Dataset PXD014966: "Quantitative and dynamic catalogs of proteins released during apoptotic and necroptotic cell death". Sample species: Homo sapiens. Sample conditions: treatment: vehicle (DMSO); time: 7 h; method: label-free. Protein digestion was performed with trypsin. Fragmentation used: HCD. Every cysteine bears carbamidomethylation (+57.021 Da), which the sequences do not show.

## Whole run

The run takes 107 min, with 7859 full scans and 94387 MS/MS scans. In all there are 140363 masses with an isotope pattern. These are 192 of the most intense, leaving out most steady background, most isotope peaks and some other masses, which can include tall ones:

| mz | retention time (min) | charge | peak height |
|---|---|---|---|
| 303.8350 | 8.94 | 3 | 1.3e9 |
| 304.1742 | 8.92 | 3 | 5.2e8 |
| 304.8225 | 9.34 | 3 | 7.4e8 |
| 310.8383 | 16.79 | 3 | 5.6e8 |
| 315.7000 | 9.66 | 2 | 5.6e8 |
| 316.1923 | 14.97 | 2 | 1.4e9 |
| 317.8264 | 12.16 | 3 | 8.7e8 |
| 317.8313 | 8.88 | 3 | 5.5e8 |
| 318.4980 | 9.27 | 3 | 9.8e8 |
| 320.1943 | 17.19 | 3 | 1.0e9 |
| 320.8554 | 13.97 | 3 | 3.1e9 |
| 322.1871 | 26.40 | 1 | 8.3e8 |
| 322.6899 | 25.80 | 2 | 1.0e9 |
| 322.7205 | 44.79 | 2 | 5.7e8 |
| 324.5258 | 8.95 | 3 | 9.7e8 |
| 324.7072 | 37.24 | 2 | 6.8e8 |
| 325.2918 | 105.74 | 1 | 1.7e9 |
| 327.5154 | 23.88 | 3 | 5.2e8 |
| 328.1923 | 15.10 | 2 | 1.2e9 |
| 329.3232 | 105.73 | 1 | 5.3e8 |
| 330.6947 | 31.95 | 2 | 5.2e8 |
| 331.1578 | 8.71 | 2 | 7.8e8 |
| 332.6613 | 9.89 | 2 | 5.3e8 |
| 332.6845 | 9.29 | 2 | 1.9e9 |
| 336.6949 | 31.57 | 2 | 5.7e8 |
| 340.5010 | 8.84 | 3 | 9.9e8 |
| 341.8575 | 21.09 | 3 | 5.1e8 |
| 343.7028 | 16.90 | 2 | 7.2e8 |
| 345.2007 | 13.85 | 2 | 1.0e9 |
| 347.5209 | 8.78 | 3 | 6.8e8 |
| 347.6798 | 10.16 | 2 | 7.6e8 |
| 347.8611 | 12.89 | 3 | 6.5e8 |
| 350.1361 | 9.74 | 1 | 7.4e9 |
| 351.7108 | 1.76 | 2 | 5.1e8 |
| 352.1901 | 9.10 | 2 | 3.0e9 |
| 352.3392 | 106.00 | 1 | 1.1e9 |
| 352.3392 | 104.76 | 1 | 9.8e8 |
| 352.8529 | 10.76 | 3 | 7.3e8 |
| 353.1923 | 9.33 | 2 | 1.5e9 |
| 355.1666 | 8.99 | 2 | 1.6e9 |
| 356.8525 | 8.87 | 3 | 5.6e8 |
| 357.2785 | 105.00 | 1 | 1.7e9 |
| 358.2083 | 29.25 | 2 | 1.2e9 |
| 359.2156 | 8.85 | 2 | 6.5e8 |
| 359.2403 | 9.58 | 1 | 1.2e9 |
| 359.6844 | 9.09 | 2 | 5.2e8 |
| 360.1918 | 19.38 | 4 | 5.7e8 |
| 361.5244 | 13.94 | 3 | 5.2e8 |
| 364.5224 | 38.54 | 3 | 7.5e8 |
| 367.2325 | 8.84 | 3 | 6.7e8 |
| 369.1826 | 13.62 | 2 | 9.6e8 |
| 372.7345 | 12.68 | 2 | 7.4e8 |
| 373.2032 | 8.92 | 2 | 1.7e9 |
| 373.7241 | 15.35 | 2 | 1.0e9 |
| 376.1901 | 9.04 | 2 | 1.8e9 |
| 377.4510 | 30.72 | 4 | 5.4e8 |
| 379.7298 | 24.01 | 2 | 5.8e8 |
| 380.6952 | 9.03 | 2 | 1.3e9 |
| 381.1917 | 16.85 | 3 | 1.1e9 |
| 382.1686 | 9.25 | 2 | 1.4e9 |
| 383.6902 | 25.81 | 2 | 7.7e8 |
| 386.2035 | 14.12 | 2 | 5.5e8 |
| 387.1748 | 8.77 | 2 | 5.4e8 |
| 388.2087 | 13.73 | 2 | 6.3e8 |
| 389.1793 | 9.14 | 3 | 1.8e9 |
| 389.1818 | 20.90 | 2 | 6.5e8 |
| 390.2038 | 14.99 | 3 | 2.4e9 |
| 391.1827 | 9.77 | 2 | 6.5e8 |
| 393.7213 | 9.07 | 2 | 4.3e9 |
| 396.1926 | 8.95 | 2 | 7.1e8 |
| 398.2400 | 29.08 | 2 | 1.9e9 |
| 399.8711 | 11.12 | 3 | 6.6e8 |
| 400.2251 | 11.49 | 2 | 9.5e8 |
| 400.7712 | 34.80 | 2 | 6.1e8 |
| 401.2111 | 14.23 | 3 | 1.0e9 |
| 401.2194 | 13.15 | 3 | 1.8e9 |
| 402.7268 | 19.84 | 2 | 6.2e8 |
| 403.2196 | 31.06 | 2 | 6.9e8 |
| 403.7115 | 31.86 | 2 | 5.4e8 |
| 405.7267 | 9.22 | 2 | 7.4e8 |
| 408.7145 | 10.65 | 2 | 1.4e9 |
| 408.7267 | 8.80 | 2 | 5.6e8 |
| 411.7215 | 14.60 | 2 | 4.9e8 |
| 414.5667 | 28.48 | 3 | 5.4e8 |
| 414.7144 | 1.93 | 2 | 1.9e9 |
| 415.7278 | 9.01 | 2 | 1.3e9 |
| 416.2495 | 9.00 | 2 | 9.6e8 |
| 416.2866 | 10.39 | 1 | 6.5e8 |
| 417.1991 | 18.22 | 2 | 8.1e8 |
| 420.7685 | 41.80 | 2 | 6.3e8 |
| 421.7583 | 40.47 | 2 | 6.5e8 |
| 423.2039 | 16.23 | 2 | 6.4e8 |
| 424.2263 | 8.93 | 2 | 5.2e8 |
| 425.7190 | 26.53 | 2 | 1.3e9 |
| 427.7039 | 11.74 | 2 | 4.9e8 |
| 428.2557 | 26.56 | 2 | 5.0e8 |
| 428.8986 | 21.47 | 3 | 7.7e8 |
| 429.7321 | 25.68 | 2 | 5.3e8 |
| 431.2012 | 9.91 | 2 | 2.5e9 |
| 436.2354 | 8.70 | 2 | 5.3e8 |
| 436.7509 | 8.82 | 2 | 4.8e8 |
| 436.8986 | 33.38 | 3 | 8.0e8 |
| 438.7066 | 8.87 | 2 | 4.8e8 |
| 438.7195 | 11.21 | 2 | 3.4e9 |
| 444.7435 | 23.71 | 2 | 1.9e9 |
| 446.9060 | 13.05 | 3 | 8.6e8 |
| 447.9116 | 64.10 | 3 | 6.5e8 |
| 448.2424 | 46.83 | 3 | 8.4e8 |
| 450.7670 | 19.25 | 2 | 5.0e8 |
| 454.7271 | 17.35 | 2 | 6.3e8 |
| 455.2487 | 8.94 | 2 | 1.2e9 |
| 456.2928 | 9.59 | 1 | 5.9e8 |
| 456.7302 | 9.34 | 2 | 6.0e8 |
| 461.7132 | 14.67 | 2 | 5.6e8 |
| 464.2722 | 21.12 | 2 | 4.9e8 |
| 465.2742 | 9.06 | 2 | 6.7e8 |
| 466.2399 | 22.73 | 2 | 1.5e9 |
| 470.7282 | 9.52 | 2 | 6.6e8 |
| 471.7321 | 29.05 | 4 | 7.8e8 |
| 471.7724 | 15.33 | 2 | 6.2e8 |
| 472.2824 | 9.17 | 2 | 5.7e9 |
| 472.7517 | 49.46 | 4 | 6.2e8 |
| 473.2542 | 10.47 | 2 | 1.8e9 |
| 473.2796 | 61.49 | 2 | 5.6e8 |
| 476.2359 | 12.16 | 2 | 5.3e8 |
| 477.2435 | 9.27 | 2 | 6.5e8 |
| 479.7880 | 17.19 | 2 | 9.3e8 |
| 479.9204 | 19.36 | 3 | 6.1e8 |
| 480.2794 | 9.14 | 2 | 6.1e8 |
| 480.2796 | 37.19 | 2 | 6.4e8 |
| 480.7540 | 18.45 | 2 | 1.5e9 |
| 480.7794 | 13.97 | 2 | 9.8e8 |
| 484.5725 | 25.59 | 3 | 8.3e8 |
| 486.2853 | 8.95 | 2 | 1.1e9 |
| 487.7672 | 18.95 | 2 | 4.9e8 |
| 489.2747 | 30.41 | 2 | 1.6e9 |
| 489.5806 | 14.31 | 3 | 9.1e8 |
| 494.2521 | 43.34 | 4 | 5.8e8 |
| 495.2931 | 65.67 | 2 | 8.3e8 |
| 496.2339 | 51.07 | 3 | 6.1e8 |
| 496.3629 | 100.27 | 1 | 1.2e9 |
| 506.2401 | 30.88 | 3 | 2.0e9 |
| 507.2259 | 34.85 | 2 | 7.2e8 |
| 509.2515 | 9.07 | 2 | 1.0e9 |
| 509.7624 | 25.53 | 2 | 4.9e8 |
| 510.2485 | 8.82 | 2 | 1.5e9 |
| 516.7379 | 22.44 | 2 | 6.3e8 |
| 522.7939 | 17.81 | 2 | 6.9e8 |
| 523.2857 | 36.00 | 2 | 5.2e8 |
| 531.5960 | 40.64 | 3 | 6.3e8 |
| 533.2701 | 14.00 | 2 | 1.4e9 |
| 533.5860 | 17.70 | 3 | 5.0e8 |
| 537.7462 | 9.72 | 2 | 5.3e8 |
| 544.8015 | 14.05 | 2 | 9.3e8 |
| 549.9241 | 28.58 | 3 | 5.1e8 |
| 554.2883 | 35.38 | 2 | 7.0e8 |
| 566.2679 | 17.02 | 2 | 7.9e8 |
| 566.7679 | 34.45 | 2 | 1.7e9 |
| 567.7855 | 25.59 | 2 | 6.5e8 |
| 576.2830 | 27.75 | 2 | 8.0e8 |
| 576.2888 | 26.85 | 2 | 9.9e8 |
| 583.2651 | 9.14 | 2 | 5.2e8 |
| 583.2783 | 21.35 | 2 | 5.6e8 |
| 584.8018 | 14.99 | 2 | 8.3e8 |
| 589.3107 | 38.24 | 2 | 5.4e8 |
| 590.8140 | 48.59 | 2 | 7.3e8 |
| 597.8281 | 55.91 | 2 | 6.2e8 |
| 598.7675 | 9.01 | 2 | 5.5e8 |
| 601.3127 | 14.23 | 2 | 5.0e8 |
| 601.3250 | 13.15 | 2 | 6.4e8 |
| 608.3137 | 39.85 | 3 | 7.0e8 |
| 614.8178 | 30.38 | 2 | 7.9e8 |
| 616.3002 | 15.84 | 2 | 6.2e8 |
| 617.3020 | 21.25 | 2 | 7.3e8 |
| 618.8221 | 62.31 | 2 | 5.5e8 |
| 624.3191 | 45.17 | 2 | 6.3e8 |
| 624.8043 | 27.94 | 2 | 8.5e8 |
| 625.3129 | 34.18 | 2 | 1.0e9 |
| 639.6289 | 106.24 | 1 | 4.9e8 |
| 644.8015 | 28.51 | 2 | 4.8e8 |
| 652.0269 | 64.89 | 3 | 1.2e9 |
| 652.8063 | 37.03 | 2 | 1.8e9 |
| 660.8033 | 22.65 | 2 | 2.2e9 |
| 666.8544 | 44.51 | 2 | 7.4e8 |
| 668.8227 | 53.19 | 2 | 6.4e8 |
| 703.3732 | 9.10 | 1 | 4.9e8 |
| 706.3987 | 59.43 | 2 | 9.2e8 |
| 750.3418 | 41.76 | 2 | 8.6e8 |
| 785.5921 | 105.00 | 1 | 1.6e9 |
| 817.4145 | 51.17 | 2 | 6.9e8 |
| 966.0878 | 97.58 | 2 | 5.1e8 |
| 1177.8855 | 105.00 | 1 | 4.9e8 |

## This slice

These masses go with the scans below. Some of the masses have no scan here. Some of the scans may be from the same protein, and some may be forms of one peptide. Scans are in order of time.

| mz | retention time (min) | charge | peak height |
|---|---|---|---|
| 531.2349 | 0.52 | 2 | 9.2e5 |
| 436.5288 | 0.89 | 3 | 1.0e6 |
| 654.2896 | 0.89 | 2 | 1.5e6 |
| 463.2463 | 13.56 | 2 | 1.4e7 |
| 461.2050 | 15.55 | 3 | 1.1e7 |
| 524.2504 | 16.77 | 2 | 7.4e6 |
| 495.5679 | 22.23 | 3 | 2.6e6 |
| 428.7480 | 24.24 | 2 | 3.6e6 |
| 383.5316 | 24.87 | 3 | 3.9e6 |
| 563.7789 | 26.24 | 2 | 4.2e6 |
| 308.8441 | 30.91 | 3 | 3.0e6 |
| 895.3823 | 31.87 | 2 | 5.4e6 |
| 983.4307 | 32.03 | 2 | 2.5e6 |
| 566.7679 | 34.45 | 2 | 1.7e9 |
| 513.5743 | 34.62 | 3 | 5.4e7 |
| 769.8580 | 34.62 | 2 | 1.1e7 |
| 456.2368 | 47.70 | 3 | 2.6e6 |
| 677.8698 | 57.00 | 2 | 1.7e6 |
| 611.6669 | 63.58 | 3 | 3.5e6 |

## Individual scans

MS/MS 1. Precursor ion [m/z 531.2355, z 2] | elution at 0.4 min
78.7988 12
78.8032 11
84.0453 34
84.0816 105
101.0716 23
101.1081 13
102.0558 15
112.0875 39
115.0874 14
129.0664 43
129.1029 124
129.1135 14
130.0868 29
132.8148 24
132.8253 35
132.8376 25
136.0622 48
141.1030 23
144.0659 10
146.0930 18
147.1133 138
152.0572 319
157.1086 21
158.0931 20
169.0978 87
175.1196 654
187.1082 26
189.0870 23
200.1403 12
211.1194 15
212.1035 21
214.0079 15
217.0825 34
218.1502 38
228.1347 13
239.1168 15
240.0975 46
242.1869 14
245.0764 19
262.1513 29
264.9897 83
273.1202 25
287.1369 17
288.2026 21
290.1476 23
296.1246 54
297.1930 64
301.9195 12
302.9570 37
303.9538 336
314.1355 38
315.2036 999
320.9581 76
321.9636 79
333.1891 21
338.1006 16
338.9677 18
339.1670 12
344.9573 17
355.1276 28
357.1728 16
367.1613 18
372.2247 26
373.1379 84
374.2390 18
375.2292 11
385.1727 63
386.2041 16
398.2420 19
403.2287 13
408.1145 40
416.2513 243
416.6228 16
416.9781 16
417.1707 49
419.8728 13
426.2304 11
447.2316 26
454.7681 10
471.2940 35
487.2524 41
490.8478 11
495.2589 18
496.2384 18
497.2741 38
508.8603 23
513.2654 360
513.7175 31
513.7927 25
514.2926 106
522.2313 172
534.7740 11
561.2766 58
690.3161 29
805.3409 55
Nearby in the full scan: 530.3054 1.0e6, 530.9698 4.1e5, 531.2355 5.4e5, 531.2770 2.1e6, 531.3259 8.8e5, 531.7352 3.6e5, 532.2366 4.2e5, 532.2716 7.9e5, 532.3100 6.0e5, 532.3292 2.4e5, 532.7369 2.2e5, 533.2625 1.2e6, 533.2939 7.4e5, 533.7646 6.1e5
Putative IDs:
1. QQDENNASR (secure)
Source protein: Serine/threonine-protein kinase 26 (STK26, Q9P289)
Fragment assignments:
imm E-H2O	84.0453
a1	101.0716
imm E	102.0558
imm R-NH3	112.0875
imm R	129.1135
y1-H2O	157.1086
y1-NH3	158.0931
y1	175.1196
b2-H2O	239.1168
b2-NH3	240.0975
y2	262.1513
y3	333.1891
b3-NH3	355.1276
y4	447.2316
p-H2O 2+	522.2313
y5	561.2766
y6	690.3161
y7	805.3409

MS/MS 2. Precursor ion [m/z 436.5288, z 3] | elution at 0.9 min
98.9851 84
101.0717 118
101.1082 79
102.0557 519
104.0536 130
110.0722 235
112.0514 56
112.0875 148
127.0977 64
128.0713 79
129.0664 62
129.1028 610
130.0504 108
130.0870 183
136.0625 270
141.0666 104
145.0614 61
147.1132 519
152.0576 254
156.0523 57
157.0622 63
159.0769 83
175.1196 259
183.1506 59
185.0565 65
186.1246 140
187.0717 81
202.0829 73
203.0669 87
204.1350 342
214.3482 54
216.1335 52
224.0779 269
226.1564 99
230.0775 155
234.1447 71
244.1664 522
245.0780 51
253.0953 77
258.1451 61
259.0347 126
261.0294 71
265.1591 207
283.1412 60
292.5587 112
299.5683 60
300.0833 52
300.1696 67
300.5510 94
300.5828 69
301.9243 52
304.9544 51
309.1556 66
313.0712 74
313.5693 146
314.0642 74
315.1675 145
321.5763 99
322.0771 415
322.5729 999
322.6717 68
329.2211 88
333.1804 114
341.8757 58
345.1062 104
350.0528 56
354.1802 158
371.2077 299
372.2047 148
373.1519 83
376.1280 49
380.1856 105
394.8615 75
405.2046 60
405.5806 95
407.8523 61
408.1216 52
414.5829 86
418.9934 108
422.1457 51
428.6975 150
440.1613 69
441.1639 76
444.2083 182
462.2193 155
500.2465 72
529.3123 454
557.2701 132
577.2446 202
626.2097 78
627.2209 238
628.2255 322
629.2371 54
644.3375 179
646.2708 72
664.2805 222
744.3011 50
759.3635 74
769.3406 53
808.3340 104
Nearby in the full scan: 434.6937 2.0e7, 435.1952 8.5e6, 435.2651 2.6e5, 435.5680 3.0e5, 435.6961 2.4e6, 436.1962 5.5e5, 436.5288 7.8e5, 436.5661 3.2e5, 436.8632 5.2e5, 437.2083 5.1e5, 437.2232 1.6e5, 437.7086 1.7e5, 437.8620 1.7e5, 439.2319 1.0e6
Putative IDs:
1. KGNAEGSSDEEGK (secure)
Source protein: Hepatoma-derived growth factor (HDGF, P51858)
Fragment assignments:
a1	101.1082
imm E	102.0557
y1-H2O	129.1028
y1-NH3	130.0870
y1	147.1132
b2	186.1246
y2	204.1350
b3-NH3	283.1412
b3	300.1696
y3-H2O	315.1675
y3	333.1804
b4-NH3	354.1802
b4	371.2077
y4-H2O	444.2083
y4	462.2193
b5	500.2465
b6	557.2701
y5	577.2446
y6-H2O	646.2708
y6	664.2805
y8	808.3340
Likely interfering peptide: NDDPERK (2+, m/z 437.21): b2 230.0775, b3 345.1062, y4 529.3123, y5 644.3375, y6 759.3635

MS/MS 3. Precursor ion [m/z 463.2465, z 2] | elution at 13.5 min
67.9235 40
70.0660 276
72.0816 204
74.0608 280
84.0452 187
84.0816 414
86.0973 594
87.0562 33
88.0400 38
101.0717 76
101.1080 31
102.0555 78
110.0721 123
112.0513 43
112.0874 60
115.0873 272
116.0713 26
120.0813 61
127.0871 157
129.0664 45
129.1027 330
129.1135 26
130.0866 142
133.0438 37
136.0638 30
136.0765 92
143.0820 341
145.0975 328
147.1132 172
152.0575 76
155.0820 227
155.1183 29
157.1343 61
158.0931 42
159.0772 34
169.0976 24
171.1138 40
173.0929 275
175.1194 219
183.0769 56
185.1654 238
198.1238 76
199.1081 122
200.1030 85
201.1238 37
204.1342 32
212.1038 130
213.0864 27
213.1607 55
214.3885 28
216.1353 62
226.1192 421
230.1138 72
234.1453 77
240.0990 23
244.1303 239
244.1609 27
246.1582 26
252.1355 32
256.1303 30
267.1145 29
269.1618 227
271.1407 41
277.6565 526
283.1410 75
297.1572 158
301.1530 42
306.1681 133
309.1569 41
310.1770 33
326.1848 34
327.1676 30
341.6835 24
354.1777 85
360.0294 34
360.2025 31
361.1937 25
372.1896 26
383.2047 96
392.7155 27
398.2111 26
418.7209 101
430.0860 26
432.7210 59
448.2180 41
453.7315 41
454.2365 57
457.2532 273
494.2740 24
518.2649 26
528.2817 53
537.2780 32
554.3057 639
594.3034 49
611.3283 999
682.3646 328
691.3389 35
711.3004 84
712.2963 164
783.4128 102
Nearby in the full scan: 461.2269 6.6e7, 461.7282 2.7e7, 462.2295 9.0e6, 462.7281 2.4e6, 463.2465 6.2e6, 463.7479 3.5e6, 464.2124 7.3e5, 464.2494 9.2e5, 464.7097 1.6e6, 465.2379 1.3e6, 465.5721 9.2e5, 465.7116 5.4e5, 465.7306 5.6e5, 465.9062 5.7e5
Putative IDs:
1. AATAGPPNAR (secure)
Source protein: Zinc finger CCCH domain-containing protein 4 (ZC3H4, Q9UPT8)
Fragment assignments:
imm P	70.0660
imm T	74.0608
imm N	87.0562
int. AG-CO	101.0717
imm R-NH3	112.0874
a2	115.0873
int. GP-CO	127.0871
int. AG	129.0664
imm R	129.1135
b2	143.0820
int. AT-CO	145.0975
int. GP	155.0820
y1-NH3	158.0931
int. AT	173.0929
y1	175.1194
int. PN	212.1038
a3	216.1353
b3-H2O	226.1192
int. TAG	230.1138
b3	244.1303
y2	246.1582
int. GPP	252.1355
y5 2+	277.6565
int. PNA	283.1410
b4-H2O	297.1572
int. ATAG	301.1530
y6 2+	306.1681
int. PPN	309.1569
int. TAGP	327.1676
y7 2+	341.6835
b5-H2O	354.1777
y3	360.2025
b5	372.1896
y8-H2O 2+	383.2047
y9-H2O 2+	418.7209
y4	457.2532
y5-NH3	537.2780
y5	554.3057
y6-NH3	594.3034
y6	611.3283
y7	682.3646
y8	783.4128

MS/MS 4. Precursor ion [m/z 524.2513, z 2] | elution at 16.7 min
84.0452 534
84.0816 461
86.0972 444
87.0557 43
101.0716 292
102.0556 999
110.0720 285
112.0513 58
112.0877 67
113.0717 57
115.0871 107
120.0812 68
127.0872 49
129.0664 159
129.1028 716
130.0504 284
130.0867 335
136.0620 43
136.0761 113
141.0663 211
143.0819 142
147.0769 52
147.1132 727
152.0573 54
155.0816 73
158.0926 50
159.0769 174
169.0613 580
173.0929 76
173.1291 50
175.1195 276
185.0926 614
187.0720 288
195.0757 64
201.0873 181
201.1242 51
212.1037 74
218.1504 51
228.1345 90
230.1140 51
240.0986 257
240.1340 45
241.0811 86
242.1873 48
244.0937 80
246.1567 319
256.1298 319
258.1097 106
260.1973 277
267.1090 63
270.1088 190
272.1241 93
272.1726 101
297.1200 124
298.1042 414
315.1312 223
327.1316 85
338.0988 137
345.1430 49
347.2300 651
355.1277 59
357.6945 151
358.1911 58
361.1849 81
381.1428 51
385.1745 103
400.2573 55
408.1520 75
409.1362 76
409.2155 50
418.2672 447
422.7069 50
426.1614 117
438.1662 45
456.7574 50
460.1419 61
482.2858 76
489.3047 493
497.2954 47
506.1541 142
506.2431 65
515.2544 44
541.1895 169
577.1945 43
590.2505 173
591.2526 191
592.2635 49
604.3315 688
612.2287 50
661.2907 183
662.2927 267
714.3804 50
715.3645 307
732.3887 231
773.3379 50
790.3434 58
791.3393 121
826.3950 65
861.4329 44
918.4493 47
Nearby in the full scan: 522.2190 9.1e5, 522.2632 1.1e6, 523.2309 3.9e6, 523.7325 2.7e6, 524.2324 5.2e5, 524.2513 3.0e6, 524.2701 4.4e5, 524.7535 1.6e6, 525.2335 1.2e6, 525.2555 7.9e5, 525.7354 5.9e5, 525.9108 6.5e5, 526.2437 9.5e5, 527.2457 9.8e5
Putative IDs:
1. EGEQDAASLK (secure)
Source protein: Zinc finger CCCH domain-containing protein 4 (ZC3H4, Q9UPT8)
Fragment assignments:
imm E-H2O	84.0452
imm K-NH3	84.0816
imm L/I	86.0972
imm Q	101.0716
a1	102.0556
int. AA-CO	115.0871
y1-H2O	129.1028
y1-NH3	130.0867
int. AA	143.0819
y1	147.1132
a2	159.0769
b2-H2O	169.0613
int. SL-CO	173.1291
b2	187.0720
int. SL	201.1242
int. AAS-H2O	212.1037
int. AAS	230.1140
int. EQ-H2O	240.0986
y2-H2O	242.1873
int. QD	244.0937
int. EQ	258.1097
y2	260.1973
int. GEQ-H2O	297.1200
b3-H2O	298.1042
int. GEQ	315.1312
int. DAAS	345.1430
y3	347.2300
y7-H2O 2+	357.6945
y4-H2O	400.2573
y4	418.2672
y8-NH3 2+	422.7069
b4-H2O	426.1614
y5	489.3047
b5-H2O	541.1895
y6	604.3315
b6-H2O	612.2287
y7-H2O	714.3804
y7-NH3	715.3645
y7	732.3887
y8	861.4329
y9	918.4493

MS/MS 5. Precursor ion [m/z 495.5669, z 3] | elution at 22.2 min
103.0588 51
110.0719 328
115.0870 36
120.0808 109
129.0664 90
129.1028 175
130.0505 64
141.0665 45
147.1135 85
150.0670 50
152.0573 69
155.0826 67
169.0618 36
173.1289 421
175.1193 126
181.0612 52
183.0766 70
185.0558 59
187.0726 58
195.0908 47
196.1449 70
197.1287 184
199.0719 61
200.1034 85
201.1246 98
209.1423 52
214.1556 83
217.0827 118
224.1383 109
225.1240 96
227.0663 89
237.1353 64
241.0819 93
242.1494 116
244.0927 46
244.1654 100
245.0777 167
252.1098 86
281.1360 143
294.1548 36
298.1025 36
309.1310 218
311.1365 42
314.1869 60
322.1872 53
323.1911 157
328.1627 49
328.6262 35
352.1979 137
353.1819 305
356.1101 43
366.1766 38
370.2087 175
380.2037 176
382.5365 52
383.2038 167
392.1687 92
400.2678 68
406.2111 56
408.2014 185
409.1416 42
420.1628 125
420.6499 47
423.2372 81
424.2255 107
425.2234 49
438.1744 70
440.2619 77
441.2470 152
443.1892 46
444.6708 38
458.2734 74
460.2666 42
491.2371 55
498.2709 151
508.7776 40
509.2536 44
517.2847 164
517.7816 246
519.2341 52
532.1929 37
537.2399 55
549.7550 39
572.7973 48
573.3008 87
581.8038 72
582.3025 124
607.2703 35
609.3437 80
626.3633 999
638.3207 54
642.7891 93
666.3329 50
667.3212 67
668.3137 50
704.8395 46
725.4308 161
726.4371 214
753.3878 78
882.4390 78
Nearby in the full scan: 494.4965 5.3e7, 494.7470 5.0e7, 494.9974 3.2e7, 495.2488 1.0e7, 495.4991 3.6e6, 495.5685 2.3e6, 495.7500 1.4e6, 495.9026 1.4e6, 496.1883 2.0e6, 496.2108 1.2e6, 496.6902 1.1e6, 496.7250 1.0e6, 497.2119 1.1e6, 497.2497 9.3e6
Putative IDs: no reliable match
Some peaks fit a peptide that may have been co-isolated: QLQAQDEEGGGHVPERPK (4+, m/z 494.50): y1 147.1135, b2 242.1494, y2 244.1654, b3 370.2087, y3 400.2678, b4 441.2470, y5 626.3633, y6 725.4308

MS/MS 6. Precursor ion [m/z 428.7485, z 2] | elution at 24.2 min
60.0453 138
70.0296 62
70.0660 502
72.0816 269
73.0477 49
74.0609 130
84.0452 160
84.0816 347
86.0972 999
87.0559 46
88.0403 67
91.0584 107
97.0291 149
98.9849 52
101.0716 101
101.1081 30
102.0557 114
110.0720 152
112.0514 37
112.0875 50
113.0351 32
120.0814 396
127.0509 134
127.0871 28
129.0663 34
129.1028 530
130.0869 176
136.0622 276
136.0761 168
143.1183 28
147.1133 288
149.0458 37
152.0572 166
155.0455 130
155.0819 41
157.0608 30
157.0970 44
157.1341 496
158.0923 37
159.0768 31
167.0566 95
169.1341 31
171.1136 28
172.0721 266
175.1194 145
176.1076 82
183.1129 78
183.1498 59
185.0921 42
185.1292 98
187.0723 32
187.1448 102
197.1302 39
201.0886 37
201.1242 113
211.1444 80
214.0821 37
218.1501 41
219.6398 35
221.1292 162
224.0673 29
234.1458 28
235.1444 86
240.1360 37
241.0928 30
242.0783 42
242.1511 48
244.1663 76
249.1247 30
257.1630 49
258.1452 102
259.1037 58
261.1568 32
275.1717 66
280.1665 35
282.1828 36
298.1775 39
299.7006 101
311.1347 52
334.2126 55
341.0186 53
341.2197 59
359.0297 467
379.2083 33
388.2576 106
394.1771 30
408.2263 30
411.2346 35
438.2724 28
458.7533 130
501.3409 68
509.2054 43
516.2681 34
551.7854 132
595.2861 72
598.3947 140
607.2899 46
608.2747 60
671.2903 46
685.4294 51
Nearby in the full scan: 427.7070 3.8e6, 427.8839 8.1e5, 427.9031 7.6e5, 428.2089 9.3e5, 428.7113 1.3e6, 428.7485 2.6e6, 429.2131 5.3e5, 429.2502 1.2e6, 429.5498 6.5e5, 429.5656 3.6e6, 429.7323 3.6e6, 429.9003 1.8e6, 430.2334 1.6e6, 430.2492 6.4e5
Putative IDs:
1. GNSPLLQK (secure)
Source protein: Activating signal cointegrator 1 complex subunit 2 (ASCC2, Q9H1I8)
Fragment assignments:
imm S	60.0453
imm P	70.0660
imm Q-NH3	84.0452
imm K-NH3	84.0816
imm L/I	86.0972
imm N	87.0559
imm Q	101.0716
imm K	101.1081
y1-H2O	129.1028
y1-NH3	130.0869
y1	147.1133
b2-NH3	155.0455
b2	172.0721
b3-H2O	241.0928
b3-NH3	242.0783
y2-H2O	257.1630
y2-NH3	258.1452
b3	259.1037
y2	275.1717
int. SPL-H2O	280.1665
int. SPL	298.1775
y5 2+	299.7006
y6-H2O 2+	334.2126
y3	388.2576
y4	501.3409
y5	598.3947
y6	685.4294

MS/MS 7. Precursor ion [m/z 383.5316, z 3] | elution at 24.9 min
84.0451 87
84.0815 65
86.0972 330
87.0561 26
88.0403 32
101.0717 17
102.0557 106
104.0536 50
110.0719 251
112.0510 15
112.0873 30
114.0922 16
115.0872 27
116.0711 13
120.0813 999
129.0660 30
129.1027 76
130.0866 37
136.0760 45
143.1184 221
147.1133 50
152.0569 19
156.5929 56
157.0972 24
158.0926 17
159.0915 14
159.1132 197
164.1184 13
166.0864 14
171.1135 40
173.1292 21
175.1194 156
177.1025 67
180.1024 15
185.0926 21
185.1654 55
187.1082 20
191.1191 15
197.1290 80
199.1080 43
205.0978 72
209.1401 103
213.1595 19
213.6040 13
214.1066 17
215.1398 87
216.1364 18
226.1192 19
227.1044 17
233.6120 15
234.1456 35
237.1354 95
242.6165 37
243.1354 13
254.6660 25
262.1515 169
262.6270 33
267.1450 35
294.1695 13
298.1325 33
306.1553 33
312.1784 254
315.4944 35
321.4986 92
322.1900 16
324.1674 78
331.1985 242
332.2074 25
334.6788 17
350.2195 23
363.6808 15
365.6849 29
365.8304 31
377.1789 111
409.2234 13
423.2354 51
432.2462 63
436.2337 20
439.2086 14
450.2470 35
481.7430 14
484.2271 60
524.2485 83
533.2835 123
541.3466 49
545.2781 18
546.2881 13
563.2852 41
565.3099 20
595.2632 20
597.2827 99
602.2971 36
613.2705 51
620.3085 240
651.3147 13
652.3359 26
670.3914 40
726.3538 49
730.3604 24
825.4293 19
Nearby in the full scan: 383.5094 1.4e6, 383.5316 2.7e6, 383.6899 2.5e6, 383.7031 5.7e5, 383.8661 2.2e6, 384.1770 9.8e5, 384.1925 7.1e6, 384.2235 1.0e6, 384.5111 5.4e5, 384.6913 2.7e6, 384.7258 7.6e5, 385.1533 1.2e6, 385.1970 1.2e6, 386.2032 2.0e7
Putative IDs:
1. SVHVIEGDHR (secure)
Source protein: Fatty acid synthase (FASN, P49327) (or a close relative)
Fragment assignments:
imm E-H2O	84.0451
imm L/I	86.0972
imm D	88.0403
imm E	102.0557
imm H	110.0719
imm R-NH3	112.0873
y2 2+	156.5929
y1-NH3	158.0926
a2	159.1132
y1	175.1194
b2	187.1082
y3 2+	214.1066
y4-H2O 2+	233.6120
y4 2+	242.6165
y2-H2O	294.1695
y5-H2O 2+	298.1325
b3-H2O	306.1553
y2	312.1784
y8 3+	321.4986
b3	324.1674
int. HVI	350.2195
y6 2+	363.6808
b4	423.2354
y8 2+	481.7430
y4	484.2271
y5-H2O	595.2632
y5	613.2705
y6	726.3538
y7	825.4293

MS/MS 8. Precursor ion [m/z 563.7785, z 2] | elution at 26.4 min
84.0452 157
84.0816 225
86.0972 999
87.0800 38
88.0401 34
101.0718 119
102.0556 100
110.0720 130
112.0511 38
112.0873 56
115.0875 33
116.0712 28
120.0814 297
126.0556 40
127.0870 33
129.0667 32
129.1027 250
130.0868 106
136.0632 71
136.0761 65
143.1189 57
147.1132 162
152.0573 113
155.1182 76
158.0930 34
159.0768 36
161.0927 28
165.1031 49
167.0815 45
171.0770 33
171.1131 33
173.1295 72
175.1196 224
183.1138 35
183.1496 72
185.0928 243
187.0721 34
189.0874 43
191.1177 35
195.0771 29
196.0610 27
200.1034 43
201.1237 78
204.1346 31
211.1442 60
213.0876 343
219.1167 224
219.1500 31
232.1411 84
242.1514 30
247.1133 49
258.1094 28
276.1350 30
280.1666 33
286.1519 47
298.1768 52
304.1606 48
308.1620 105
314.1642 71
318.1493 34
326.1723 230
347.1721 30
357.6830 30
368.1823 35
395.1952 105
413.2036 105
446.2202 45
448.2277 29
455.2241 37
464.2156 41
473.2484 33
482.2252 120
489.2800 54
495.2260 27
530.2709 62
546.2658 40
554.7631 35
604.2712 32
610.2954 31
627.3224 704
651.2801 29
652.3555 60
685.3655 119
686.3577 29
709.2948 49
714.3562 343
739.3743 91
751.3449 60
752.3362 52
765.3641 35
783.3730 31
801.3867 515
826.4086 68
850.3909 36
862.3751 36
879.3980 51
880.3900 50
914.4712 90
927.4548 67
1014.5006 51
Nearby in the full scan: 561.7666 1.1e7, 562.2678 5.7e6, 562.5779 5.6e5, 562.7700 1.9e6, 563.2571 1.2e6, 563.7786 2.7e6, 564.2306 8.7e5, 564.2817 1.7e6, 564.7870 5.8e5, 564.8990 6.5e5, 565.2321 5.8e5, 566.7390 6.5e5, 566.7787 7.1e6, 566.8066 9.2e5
Putative IDs:
1. DPLSSPGGPGSR (secure)
Source protein: Echinoderm microtubule-associated protein-like 3 (EML3, Q32P44)
Fragment assignments:
imm L/I	86.0972
a1	88.0401
imm R-NH3	112.0873
y1-NH3	158.0930
int. LS-CO	173.1295
y1	175.1196
int. LS-H2O	183.1138
int. PL-CO	183.1496
a2	185.0928
b2-H2O	195.0771
int. LS	201.1237
int. PL	211.1442
b2	213.0876
a3	298.1768
b3-H2O	308.1620
y7 2+	314.1642
b3	326.1723
y8 2+	357.6830
b4-H2O	395.1952
b4	413.2036
y5	473.2484
b5-H2O	482.2252
y6	530.2709
y7-NH3	610.2954
y7	627.3224
y8	714.3562
y9-H2O	783.3730
y9	801.3867
y10	914.4712

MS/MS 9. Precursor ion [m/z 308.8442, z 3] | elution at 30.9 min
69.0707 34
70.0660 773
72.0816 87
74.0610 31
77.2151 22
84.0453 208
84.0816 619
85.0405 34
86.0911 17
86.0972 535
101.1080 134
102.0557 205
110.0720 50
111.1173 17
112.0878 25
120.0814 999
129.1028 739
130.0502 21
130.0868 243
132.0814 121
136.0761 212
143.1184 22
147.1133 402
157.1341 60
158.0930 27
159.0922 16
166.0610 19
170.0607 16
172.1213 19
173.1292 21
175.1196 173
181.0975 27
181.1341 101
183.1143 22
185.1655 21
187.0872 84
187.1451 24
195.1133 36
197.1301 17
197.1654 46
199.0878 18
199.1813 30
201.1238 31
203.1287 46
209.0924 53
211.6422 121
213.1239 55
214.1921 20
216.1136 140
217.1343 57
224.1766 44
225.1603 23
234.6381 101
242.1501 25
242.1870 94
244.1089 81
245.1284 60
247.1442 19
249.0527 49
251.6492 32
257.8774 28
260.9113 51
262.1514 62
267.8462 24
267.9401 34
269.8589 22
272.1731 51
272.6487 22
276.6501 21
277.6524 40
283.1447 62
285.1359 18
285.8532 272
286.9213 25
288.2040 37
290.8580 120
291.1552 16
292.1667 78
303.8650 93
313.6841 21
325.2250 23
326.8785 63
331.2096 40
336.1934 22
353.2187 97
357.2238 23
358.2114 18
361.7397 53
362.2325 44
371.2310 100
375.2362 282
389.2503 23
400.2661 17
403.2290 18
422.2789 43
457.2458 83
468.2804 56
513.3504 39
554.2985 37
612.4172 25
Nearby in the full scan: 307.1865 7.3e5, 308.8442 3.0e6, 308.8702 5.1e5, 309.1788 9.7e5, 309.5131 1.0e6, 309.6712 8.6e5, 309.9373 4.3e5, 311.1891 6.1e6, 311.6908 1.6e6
Putative IDs:
1. KIEPFYK (favoured)
Source protein: Transducin beta-like protein 3 (TBL3, Q12788), if the peptide is right
Fragment assignments:
imm P	70.0660
y1 2+	74.0610
imm E-H2O	84.0453
imm K-NH3	84.0816
imm L/I	86.0972
a1	101.1080
imm E	102.0557
imm F	120.0814
y1-H2O	129.1028
y1-NH3	130.0868
imm Y	136.0761
y1	147.1133
a2	214.1921
int. PF-CO	217.1343
b2-H2O	224.1766
b2-NH3	225.1603
b2	242.1870
int. PF	245.1284
y4 2+	277.6524
y2-H2O	292.1667
b3-H2O	353.2187
b3	371.2310
y3	457.2458
b4	468.2804
y4	554.2985

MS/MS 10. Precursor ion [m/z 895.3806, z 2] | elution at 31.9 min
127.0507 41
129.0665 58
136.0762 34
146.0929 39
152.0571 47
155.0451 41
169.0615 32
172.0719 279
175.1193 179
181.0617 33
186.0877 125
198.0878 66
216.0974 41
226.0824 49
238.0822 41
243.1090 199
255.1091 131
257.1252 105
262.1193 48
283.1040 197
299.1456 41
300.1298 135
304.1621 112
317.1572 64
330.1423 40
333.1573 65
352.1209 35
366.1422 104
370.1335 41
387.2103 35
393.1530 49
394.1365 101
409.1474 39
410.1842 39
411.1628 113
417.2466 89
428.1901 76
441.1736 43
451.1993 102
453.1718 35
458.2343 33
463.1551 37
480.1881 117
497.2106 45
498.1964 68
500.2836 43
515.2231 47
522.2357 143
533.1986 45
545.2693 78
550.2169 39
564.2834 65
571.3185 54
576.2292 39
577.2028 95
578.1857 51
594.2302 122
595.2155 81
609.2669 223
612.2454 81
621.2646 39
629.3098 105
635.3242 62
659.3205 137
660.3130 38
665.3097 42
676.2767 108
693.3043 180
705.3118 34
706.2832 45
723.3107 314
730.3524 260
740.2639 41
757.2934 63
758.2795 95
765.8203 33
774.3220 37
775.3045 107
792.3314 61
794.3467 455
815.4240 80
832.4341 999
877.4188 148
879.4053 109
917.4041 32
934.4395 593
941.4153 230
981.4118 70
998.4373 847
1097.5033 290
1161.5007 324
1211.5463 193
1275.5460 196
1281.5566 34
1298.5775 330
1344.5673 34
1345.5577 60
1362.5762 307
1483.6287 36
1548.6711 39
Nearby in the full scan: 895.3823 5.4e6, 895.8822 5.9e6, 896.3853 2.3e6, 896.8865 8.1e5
Putative IDs:
1. GNAGQSNYGFANSAM(+15.99)ER (secure)
Source protein: Fatty acid synthase (FASN, P49327)
Fragment assignments:
int. AG	129.0665
imm Y	136.0762
b2-NH3	155.0451
b2	172.0719
y1	175.1193
int. NA	186.0877
int. QS-H2O	198.0878
int. QS	216.0974
b3-NH3	226.0824
b3	243.1090
int. AGQ	257.1252
b4-NH3	283.1040
b4	300.1298
y2	304.1621
int. QSN	330.1423
int. FAN	333.1573
b5-NH3	411.1628
b5	428.1901
y3	451.1993
y4-CH4SO	458.2343
b6-H2O	497.2106
b6-NH3	498.1964
b6	515.2231
y4	522.2357
y5-CH4SO	545.2693
y5	609.2669
y6-NH3	706.2832
y6	723.3107
y7-CH4SO	730.3524
y14-NH3 2+	765.8203
b8-NH3	775.3045
b8	792.3314
y7	794.3467
y8-CH4SO	877.4188
y9-CH4SO	934.4395
y8	941.4153
y9-NH3	981.4118
y9	998.4373
y10-CH4SO	1097.5033
y10	1161.5007
y11-CH4SO	1211.5463
y11	1275.5460
y12-CH4SO	1298.5775
y12-H2O	1344.5673
y12-NH3	1345.5577
y12	1362.5762

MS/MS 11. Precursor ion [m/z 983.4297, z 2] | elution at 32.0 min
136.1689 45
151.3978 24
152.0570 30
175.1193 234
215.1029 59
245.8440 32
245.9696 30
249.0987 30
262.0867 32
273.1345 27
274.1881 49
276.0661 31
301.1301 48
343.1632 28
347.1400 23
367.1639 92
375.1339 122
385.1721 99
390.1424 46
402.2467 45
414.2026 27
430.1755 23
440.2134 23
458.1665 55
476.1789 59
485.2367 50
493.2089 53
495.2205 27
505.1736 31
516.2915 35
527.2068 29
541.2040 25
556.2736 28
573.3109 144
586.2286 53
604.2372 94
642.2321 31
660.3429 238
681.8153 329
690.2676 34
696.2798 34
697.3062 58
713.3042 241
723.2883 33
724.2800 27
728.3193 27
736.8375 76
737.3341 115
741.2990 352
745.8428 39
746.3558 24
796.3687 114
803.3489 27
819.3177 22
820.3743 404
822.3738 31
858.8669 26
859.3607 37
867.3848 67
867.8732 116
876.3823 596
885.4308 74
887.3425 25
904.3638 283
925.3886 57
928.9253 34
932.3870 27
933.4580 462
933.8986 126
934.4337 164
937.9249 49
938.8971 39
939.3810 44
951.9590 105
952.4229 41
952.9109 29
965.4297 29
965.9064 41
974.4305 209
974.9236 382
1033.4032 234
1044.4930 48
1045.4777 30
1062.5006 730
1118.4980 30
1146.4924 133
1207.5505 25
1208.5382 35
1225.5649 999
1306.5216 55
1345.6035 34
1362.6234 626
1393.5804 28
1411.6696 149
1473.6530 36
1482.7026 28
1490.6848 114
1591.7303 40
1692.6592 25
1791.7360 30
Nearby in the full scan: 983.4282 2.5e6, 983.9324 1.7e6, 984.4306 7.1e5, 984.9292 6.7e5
Putative IDs:
1. VDCTQHYELCSGNQVR (secure)
Source protein: Thioredoxin domain-containing protein 5 (TXNDC5, Q8NBS9)
Fragment assignments:
y1	175.1193
b2	215.1029
int. CT	262.0867
int. HY-CO	273.1345
y2	274.1881
int. DC	276.0661
int. HY	301.1301
a3	347.1400
b3	375.1339
int. CTQ	390.1424
y3	402.2467
int. HYE	430.1755
b4-H2O	458.1665
b4	476.1789
int. DCTQ	505.1736
y4	516.2915
int. CTQH	527.2068
y5	573.3109
b5-H2O	586.2286
b5	604.2372
y6	660.3429
y11 2+	681.8153
a6	713.3042
b6-H2O	723.2883
b6-NH3	724.2800
y12-H2O 2+	736.8375
y12-NH3 2+	737.3341
b6	741.2990
y12 2+	745.8428
y13 2+	796.3687
y7-NH3	803.3489
y7	820.3743
y14-H2O 2+	867.3848
y14-NH3 2+	867.8732
y14 2+	876.3823
b7-NH3	887.3425
b7	904.3638
y15-NH3 2+	925.3886
y8	933.4580
y15 2+	933.8986
p-H2O 2+	974.4305
p-NH3 2+	974.9236
b8	1033.4032
y9-H2O	1044.4930
y9-NH3	1045.4777
y9	1062.5006
a9	1118.4980
b9	1146.4924
y10-H2O	1207.5505
y10-NH3	1208.5382
y10	1225.5649
b10	1306.5216
y11-NH3	1345.6035
y11	1362.6234
y12-NH3	1473.6530
y12	1490.6848
y13	1591.7303
b15	1791.7360
Likely interfering peptide: AAEAAAAPAESAAPAAGEEPSK (2+, m/z 983.97): b4 343.1632, b6 485.2367, b7 556.2736, y9 885.4308, y15 1411.6696, y16 1482.7026

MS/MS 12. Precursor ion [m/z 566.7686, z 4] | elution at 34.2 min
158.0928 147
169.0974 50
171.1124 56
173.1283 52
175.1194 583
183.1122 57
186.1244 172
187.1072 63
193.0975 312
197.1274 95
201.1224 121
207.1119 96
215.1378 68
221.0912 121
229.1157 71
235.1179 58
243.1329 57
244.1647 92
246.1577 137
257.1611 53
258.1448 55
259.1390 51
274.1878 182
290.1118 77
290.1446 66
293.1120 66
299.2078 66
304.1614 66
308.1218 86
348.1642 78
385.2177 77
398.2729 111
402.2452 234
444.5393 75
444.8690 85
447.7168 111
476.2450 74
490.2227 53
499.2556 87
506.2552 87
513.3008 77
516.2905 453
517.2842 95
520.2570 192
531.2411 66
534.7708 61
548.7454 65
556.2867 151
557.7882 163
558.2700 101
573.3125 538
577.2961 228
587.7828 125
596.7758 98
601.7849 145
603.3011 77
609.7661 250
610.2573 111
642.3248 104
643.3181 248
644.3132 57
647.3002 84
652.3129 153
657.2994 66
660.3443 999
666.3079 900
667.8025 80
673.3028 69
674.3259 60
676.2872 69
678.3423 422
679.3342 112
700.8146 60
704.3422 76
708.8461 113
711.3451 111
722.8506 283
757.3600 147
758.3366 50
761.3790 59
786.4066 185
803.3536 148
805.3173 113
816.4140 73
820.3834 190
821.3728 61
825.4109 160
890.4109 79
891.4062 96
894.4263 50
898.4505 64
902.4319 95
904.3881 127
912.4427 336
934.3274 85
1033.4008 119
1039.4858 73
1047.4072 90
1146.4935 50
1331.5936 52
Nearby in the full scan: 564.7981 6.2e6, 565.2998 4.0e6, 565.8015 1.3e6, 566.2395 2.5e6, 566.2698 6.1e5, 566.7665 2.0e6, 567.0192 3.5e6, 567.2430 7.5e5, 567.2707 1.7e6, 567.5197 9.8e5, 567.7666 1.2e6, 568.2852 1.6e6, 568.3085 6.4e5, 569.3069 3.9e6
Relative to scan 11, this peptide measures about 298.20 Da heavier. The peaks in common include that scan's y1, y2, y3, y4, y5, y6 and y7. Moved by the same mass: scan 11's b2 to 513.3008 (b5 here), b5 to 902.4319 (b8 here), b6 to 1039.4858 (b9 here), b8 to 1331.5936 (b11 here).
Putative IDs:
1. IGKVDCTQHYELCSGNQVR (secure)
Source protein: Thioredoxin domain-containing protein 5 (TXNDC5, Q8NBS9)
Fragment assignments:
y1-NH3	158.0928
b2	171.1124
y1	175.1194
int. GK	186.1244
int. EL-CO	215.1378
int. EL	243.1329
y2-NH3	257.1611
y2	274.1878
int. YE	293.1120
b3	299.2078
y3-NH3	385.2177
b4	398.2729
y3	402.2452
b11 3+	444.5393
y4-NH3	499.2556
b5	513.3008
y4	516.2905
b9 2+	520.2570
y13 3+	531.2411
y5-NH3	556.2867
y5	573.3125
b10 2+	601.7849
y6-H2O	642.3248
y6-NH3	643.3181
b11-H2O 2+	657.2994
y6	660.3443
b11 2+	666.3079
y11-NH3 2+	673.3028
b12 2+	722.8506
b7-NH3	757.3600
y7-NH3	803.3536
y7	820.3834
b8	902.4319
b9	1039.4858
b11	1331.5936
Likely interfering peptide: GYSFTTTAER (2+, m/z 566.77): b2 221.0912, y2 304.1614, b3 308.1218, y4 476.2450, y5 577.2961, y6 678.3423, b7 758.3366, y7 825.4109, y8 912.4427

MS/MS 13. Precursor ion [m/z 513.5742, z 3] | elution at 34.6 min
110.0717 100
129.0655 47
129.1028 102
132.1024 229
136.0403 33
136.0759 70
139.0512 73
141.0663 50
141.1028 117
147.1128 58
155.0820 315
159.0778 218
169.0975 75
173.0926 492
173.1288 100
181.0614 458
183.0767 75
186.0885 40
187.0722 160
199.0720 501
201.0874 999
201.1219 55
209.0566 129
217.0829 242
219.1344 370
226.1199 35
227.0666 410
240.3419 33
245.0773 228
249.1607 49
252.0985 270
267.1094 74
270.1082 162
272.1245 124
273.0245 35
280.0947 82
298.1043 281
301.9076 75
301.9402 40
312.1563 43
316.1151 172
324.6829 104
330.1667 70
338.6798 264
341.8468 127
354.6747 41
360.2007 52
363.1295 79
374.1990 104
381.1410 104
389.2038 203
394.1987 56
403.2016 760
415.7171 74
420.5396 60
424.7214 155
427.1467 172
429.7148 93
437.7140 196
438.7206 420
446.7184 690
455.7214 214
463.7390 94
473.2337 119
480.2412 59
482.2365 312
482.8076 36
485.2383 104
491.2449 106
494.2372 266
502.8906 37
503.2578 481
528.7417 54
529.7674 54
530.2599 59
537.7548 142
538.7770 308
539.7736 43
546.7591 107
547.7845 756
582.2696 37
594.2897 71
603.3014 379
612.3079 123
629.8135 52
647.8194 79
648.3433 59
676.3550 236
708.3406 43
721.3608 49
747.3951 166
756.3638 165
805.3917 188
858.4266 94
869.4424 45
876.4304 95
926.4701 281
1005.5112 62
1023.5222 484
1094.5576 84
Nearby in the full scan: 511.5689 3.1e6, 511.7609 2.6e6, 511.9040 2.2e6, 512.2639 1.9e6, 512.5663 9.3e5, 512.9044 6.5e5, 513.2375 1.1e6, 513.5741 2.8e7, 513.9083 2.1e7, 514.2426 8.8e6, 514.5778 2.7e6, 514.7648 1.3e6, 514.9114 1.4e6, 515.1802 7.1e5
Putative IDs:
1. EDAEAPGIRDHESL (secure)
Source protein: Hepatoma-derived growth factor (HDGF, P51858)
Fragment assignments:
imm H	110.0717
y1	132.1024
y2-H2O	201.1219
a2	217.0829
y2	219.1344
int. APG	226.1199
b2-H2O	227.0666
b2	245.0773
int. AEA	272.1245
b3-H2O	298.1043
b3	316.1151
y3-H2O	330.1667
b4-H2O	427.1467
y8 2+	463.7390
y4	485.2383
y9-H2O 2+	503.2578
y10-H2O 2+	538.7770
y10 2+	547.7845
y11-H2O 2+	603.3014
y11 2+	612.3079
y12 2+	647.8194
int. PGIRDH	676.3550
y6	756.3638
y7	869.4424
y8	926.4701
y9-H2O	1005.5112
y9	1023.5222
y10	1094.5576

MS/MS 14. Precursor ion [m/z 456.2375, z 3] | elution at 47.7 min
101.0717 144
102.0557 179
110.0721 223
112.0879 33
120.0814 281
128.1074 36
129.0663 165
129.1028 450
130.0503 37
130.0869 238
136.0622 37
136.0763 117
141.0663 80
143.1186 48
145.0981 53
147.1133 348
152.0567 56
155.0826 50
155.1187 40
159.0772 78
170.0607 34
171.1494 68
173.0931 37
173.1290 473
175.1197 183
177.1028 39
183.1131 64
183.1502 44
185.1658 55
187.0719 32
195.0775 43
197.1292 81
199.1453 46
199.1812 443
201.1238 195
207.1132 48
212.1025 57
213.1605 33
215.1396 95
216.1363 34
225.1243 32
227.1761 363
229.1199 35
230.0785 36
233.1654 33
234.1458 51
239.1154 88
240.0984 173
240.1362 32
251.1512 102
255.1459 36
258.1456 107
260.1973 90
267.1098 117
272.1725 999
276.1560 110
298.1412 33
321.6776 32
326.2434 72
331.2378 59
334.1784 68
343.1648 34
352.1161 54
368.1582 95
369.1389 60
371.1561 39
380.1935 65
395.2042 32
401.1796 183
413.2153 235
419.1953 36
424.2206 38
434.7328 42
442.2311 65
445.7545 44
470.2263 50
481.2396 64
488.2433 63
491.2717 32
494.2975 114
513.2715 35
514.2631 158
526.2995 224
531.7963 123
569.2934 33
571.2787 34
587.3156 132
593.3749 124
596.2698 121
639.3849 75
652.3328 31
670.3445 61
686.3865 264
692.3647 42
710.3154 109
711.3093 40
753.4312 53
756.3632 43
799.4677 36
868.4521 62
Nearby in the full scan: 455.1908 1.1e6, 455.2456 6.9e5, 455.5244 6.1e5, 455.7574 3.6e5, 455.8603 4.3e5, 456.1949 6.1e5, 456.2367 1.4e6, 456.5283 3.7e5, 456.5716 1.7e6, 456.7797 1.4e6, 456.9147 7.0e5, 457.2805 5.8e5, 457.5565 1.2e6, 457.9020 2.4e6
Putative IDs:
1. QQELDNLLHEK (secure)
Source protein: Transducin beta-like protein 3 (TBL3, Q12788)
Fragment assignments:
a1	101.0717
imm E	102.0557
imm H	110.0721
y1-H2O	129.1028
y1-NH3	130.0869
y1	147.1133
y3 2+	207.1132
b2-H2O	239.1154
b2-NH3	240.0984
y2-H2O	258.1456
y2	276.1560
int. LDN	343.1648
b3-H2O	368.1582
b3-NH3	369.1389
int. LHE	380.1935
y3-H2O	395.2042
y3	413.2153
y7 2+	434.7328
b4-H2O	481.2396
y8 2+	491.2717
y4	526.2995
b5-H2O	596.2698
y5	639.3849
b6-H2O	710.3154
y6	753.4312
y7	868.4521

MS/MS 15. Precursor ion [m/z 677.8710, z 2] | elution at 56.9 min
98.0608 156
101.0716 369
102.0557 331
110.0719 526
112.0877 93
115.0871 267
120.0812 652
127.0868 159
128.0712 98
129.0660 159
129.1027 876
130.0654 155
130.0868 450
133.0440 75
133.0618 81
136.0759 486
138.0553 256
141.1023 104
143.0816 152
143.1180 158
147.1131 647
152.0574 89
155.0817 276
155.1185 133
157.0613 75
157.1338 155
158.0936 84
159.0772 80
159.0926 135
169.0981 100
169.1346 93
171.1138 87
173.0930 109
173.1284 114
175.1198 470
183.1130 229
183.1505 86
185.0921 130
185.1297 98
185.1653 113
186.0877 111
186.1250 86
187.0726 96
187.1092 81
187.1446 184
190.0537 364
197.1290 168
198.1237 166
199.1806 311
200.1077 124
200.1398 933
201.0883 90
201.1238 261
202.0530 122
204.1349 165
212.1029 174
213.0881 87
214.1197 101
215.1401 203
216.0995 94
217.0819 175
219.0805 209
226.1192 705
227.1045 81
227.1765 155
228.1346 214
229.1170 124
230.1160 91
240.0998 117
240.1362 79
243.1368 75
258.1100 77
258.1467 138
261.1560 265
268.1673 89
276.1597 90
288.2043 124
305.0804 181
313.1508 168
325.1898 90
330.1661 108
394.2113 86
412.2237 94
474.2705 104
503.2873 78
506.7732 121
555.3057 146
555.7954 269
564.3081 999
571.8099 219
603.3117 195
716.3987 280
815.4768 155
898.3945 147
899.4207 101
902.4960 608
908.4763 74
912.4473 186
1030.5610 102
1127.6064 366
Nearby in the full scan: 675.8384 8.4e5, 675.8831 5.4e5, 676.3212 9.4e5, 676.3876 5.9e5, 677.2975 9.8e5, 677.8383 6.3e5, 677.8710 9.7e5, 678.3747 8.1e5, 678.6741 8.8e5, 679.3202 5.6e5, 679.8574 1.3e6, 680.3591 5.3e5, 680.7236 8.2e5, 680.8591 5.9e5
Putative IDs:
1. NLPQSVIENVGGK (secure)
Source protein: Poly(A) polymerase alpha (PAPOLA, P51003)
Fragment assignments:
imm Q	101.0716
imm E	102.0557
y1-H2O	129.1027
y1-NH3	130.0868
y1	147.1131
y2-H2O	186.1250
y2-NH3	187.1092
a2	200.1398
y2	204.1349
int. VGG	214.1197
b2	228.1346
y3	261.1560
int. PQS	313.1508
b3	325.1898
int. PQSV	412.2237
y5	474.2705
y10-H2O 2+	506.7732
y11-H2O 2+	555.3057
y11-NH3 2+	555.7954
y11 2+	564.3081
y6	603.3117
y7	716.3987
y9	902.4960
y10	1030.5610
y11	1127.6064

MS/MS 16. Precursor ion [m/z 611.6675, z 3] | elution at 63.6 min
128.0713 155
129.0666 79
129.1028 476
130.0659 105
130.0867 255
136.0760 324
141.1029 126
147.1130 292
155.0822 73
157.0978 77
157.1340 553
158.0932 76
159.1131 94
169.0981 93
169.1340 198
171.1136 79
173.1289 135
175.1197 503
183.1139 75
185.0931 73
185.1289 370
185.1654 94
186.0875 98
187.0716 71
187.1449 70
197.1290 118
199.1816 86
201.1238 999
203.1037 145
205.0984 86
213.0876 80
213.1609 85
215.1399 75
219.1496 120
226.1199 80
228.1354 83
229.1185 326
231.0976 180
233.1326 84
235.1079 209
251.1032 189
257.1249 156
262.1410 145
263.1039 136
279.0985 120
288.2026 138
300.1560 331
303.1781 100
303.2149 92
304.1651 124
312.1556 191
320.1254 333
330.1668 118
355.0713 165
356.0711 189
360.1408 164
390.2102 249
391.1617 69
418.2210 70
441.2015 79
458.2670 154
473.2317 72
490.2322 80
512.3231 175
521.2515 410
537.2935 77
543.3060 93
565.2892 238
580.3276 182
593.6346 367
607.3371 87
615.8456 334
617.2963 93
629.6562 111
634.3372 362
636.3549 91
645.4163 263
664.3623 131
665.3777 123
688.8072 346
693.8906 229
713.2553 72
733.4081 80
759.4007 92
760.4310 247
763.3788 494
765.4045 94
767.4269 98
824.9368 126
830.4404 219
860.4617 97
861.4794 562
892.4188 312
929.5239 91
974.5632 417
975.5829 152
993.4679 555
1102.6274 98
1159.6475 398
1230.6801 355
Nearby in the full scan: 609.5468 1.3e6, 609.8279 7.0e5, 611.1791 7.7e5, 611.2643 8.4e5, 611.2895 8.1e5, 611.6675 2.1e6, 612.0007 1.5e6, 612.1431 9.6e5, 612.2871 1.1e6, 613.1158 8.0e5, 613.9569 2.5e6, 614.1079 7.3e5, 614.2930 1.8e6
Putative IDs:
1. LADFGVAGQLTDTQIKR (secure)
Source protein: Serine/threonine-protein kinase 26 (STK26, Q9P289) (or a close relative)
Fragment assignments:
a2	157.1340
y1-NH3	158.0932
y1	175.1197
b2	185.1289
int. GVA	228.1354
int. AGQ	257.1249
b3	300.1560
y2	303.2149
int. FGV	304.1651
int. DFG	320.1254
int. ADFG	391.1617
y9-NH3 2+	543.3060
y10 2+	580.3276
y11-NH3 2+	607.3371
y11 2+	615.8456
y5	645.4163
y12 2+	665.3777
y13 2+	693.8906
y6	760.4310
y14 2+	767.4269
y15 2+	824.9368
y16 2+	860.4617
y7	861.4794
y8	974.5632
y9	1102.6274
y10	1159.6475
y11	1230.6801
Likely interfering peptide: DITEEIMSGAR (2+, m/z 611.29): b2 229.1185, y3 303.1781, b3 330.1668, y4 390.2102, y5 521.2515, y6 634.3372, y7 763.3788, y8 892.4188, y9 993.4679

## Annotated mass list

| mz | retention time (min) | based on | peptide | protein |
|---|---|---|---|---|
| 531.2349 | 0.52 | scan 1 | QQDENNASR | STK26 |
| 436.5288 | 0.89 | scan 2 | KGNAEGSSDEEGK | HDGF |
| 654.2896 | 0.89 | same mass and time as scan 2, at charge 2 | KGNAEGSSDEEGK | HDGF |
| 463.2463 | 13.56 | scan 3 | AATAGPPNAR | ZC3H4 |
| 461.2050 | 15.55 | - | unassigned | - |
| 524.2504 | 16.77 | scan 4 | EGEQDAASLK | ZC3H4 |
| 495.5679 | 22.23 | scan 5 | unassigned | - |
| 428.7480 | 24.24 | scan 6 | GNSPLLQK | ASCC2 |
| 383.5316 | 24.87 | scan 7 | SVHVIEGDHR | FASN (or a close relative) |
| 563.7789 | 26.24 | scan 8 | DPLSSPGGPGSR | EML3 |
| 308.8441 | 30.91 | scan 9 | KIEPFYK (uncertain) | TBL3, if the peptide is right |
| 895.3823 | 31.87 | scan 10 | GNAGQSNYGFANSAM(+15.99)ER | FASN |
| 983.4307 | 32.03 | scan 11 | VDCTQHYELCSGNQVR | TXNDC5 |
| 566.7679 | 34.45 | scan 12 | IGKVDCTQHYELCSGNQVR | TXNDC5 |
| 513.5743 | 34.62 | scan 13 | EDAEAPGIRDHESL | HDGF |
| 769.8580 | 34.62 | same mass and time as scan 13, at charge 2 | EDAEAPGIRDHESL | HDGF |
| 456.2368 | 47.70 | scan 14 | QQELDNLLHEK | TBL3 |
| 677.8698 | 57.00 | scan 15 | NLPQSVIENVGGK | PAPOLA |
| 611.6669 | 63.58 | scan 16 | LADFGVAGQLTDTQIKR | STK26 (or a close relative) |

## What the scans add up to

- Scans 1 and 16: 2 peptides of Serine/threonine-protein kinase 26 (STK26, Q9P289). These scans cover residues 160-176 and 366-374 of its 416 residues. 1 of the peptides could also come from a close relative.
- Scans 2 and 13: 2 peptides of Hepatoma-derived growth factor (HDGF, P51858). These scans cover residues 126-138 and 227-240 of its 240 residues.
- Scans 3 and 4: 2 peptides of Zinc finger CCCH domain-containing protein 4 (ZC3H4, Q9UPT8). These scans cover residues 1015-1024 and 1279-1288 of its 1303 residues.
- Scans 7 and 10: 2 peptides of Fatty acid synthase (FASN, P49327). These scans cover residues 2027-2043 and 2473-2482 of its 2511 residues. 1 of the peptides could also come from a close relative.
- Scans 11 and 12: 2 peptides of Thioredoxin domain-containing protein 5 (TXNDC5, Q8NBS9). These scans cover residues 242-260 of its 432 residues.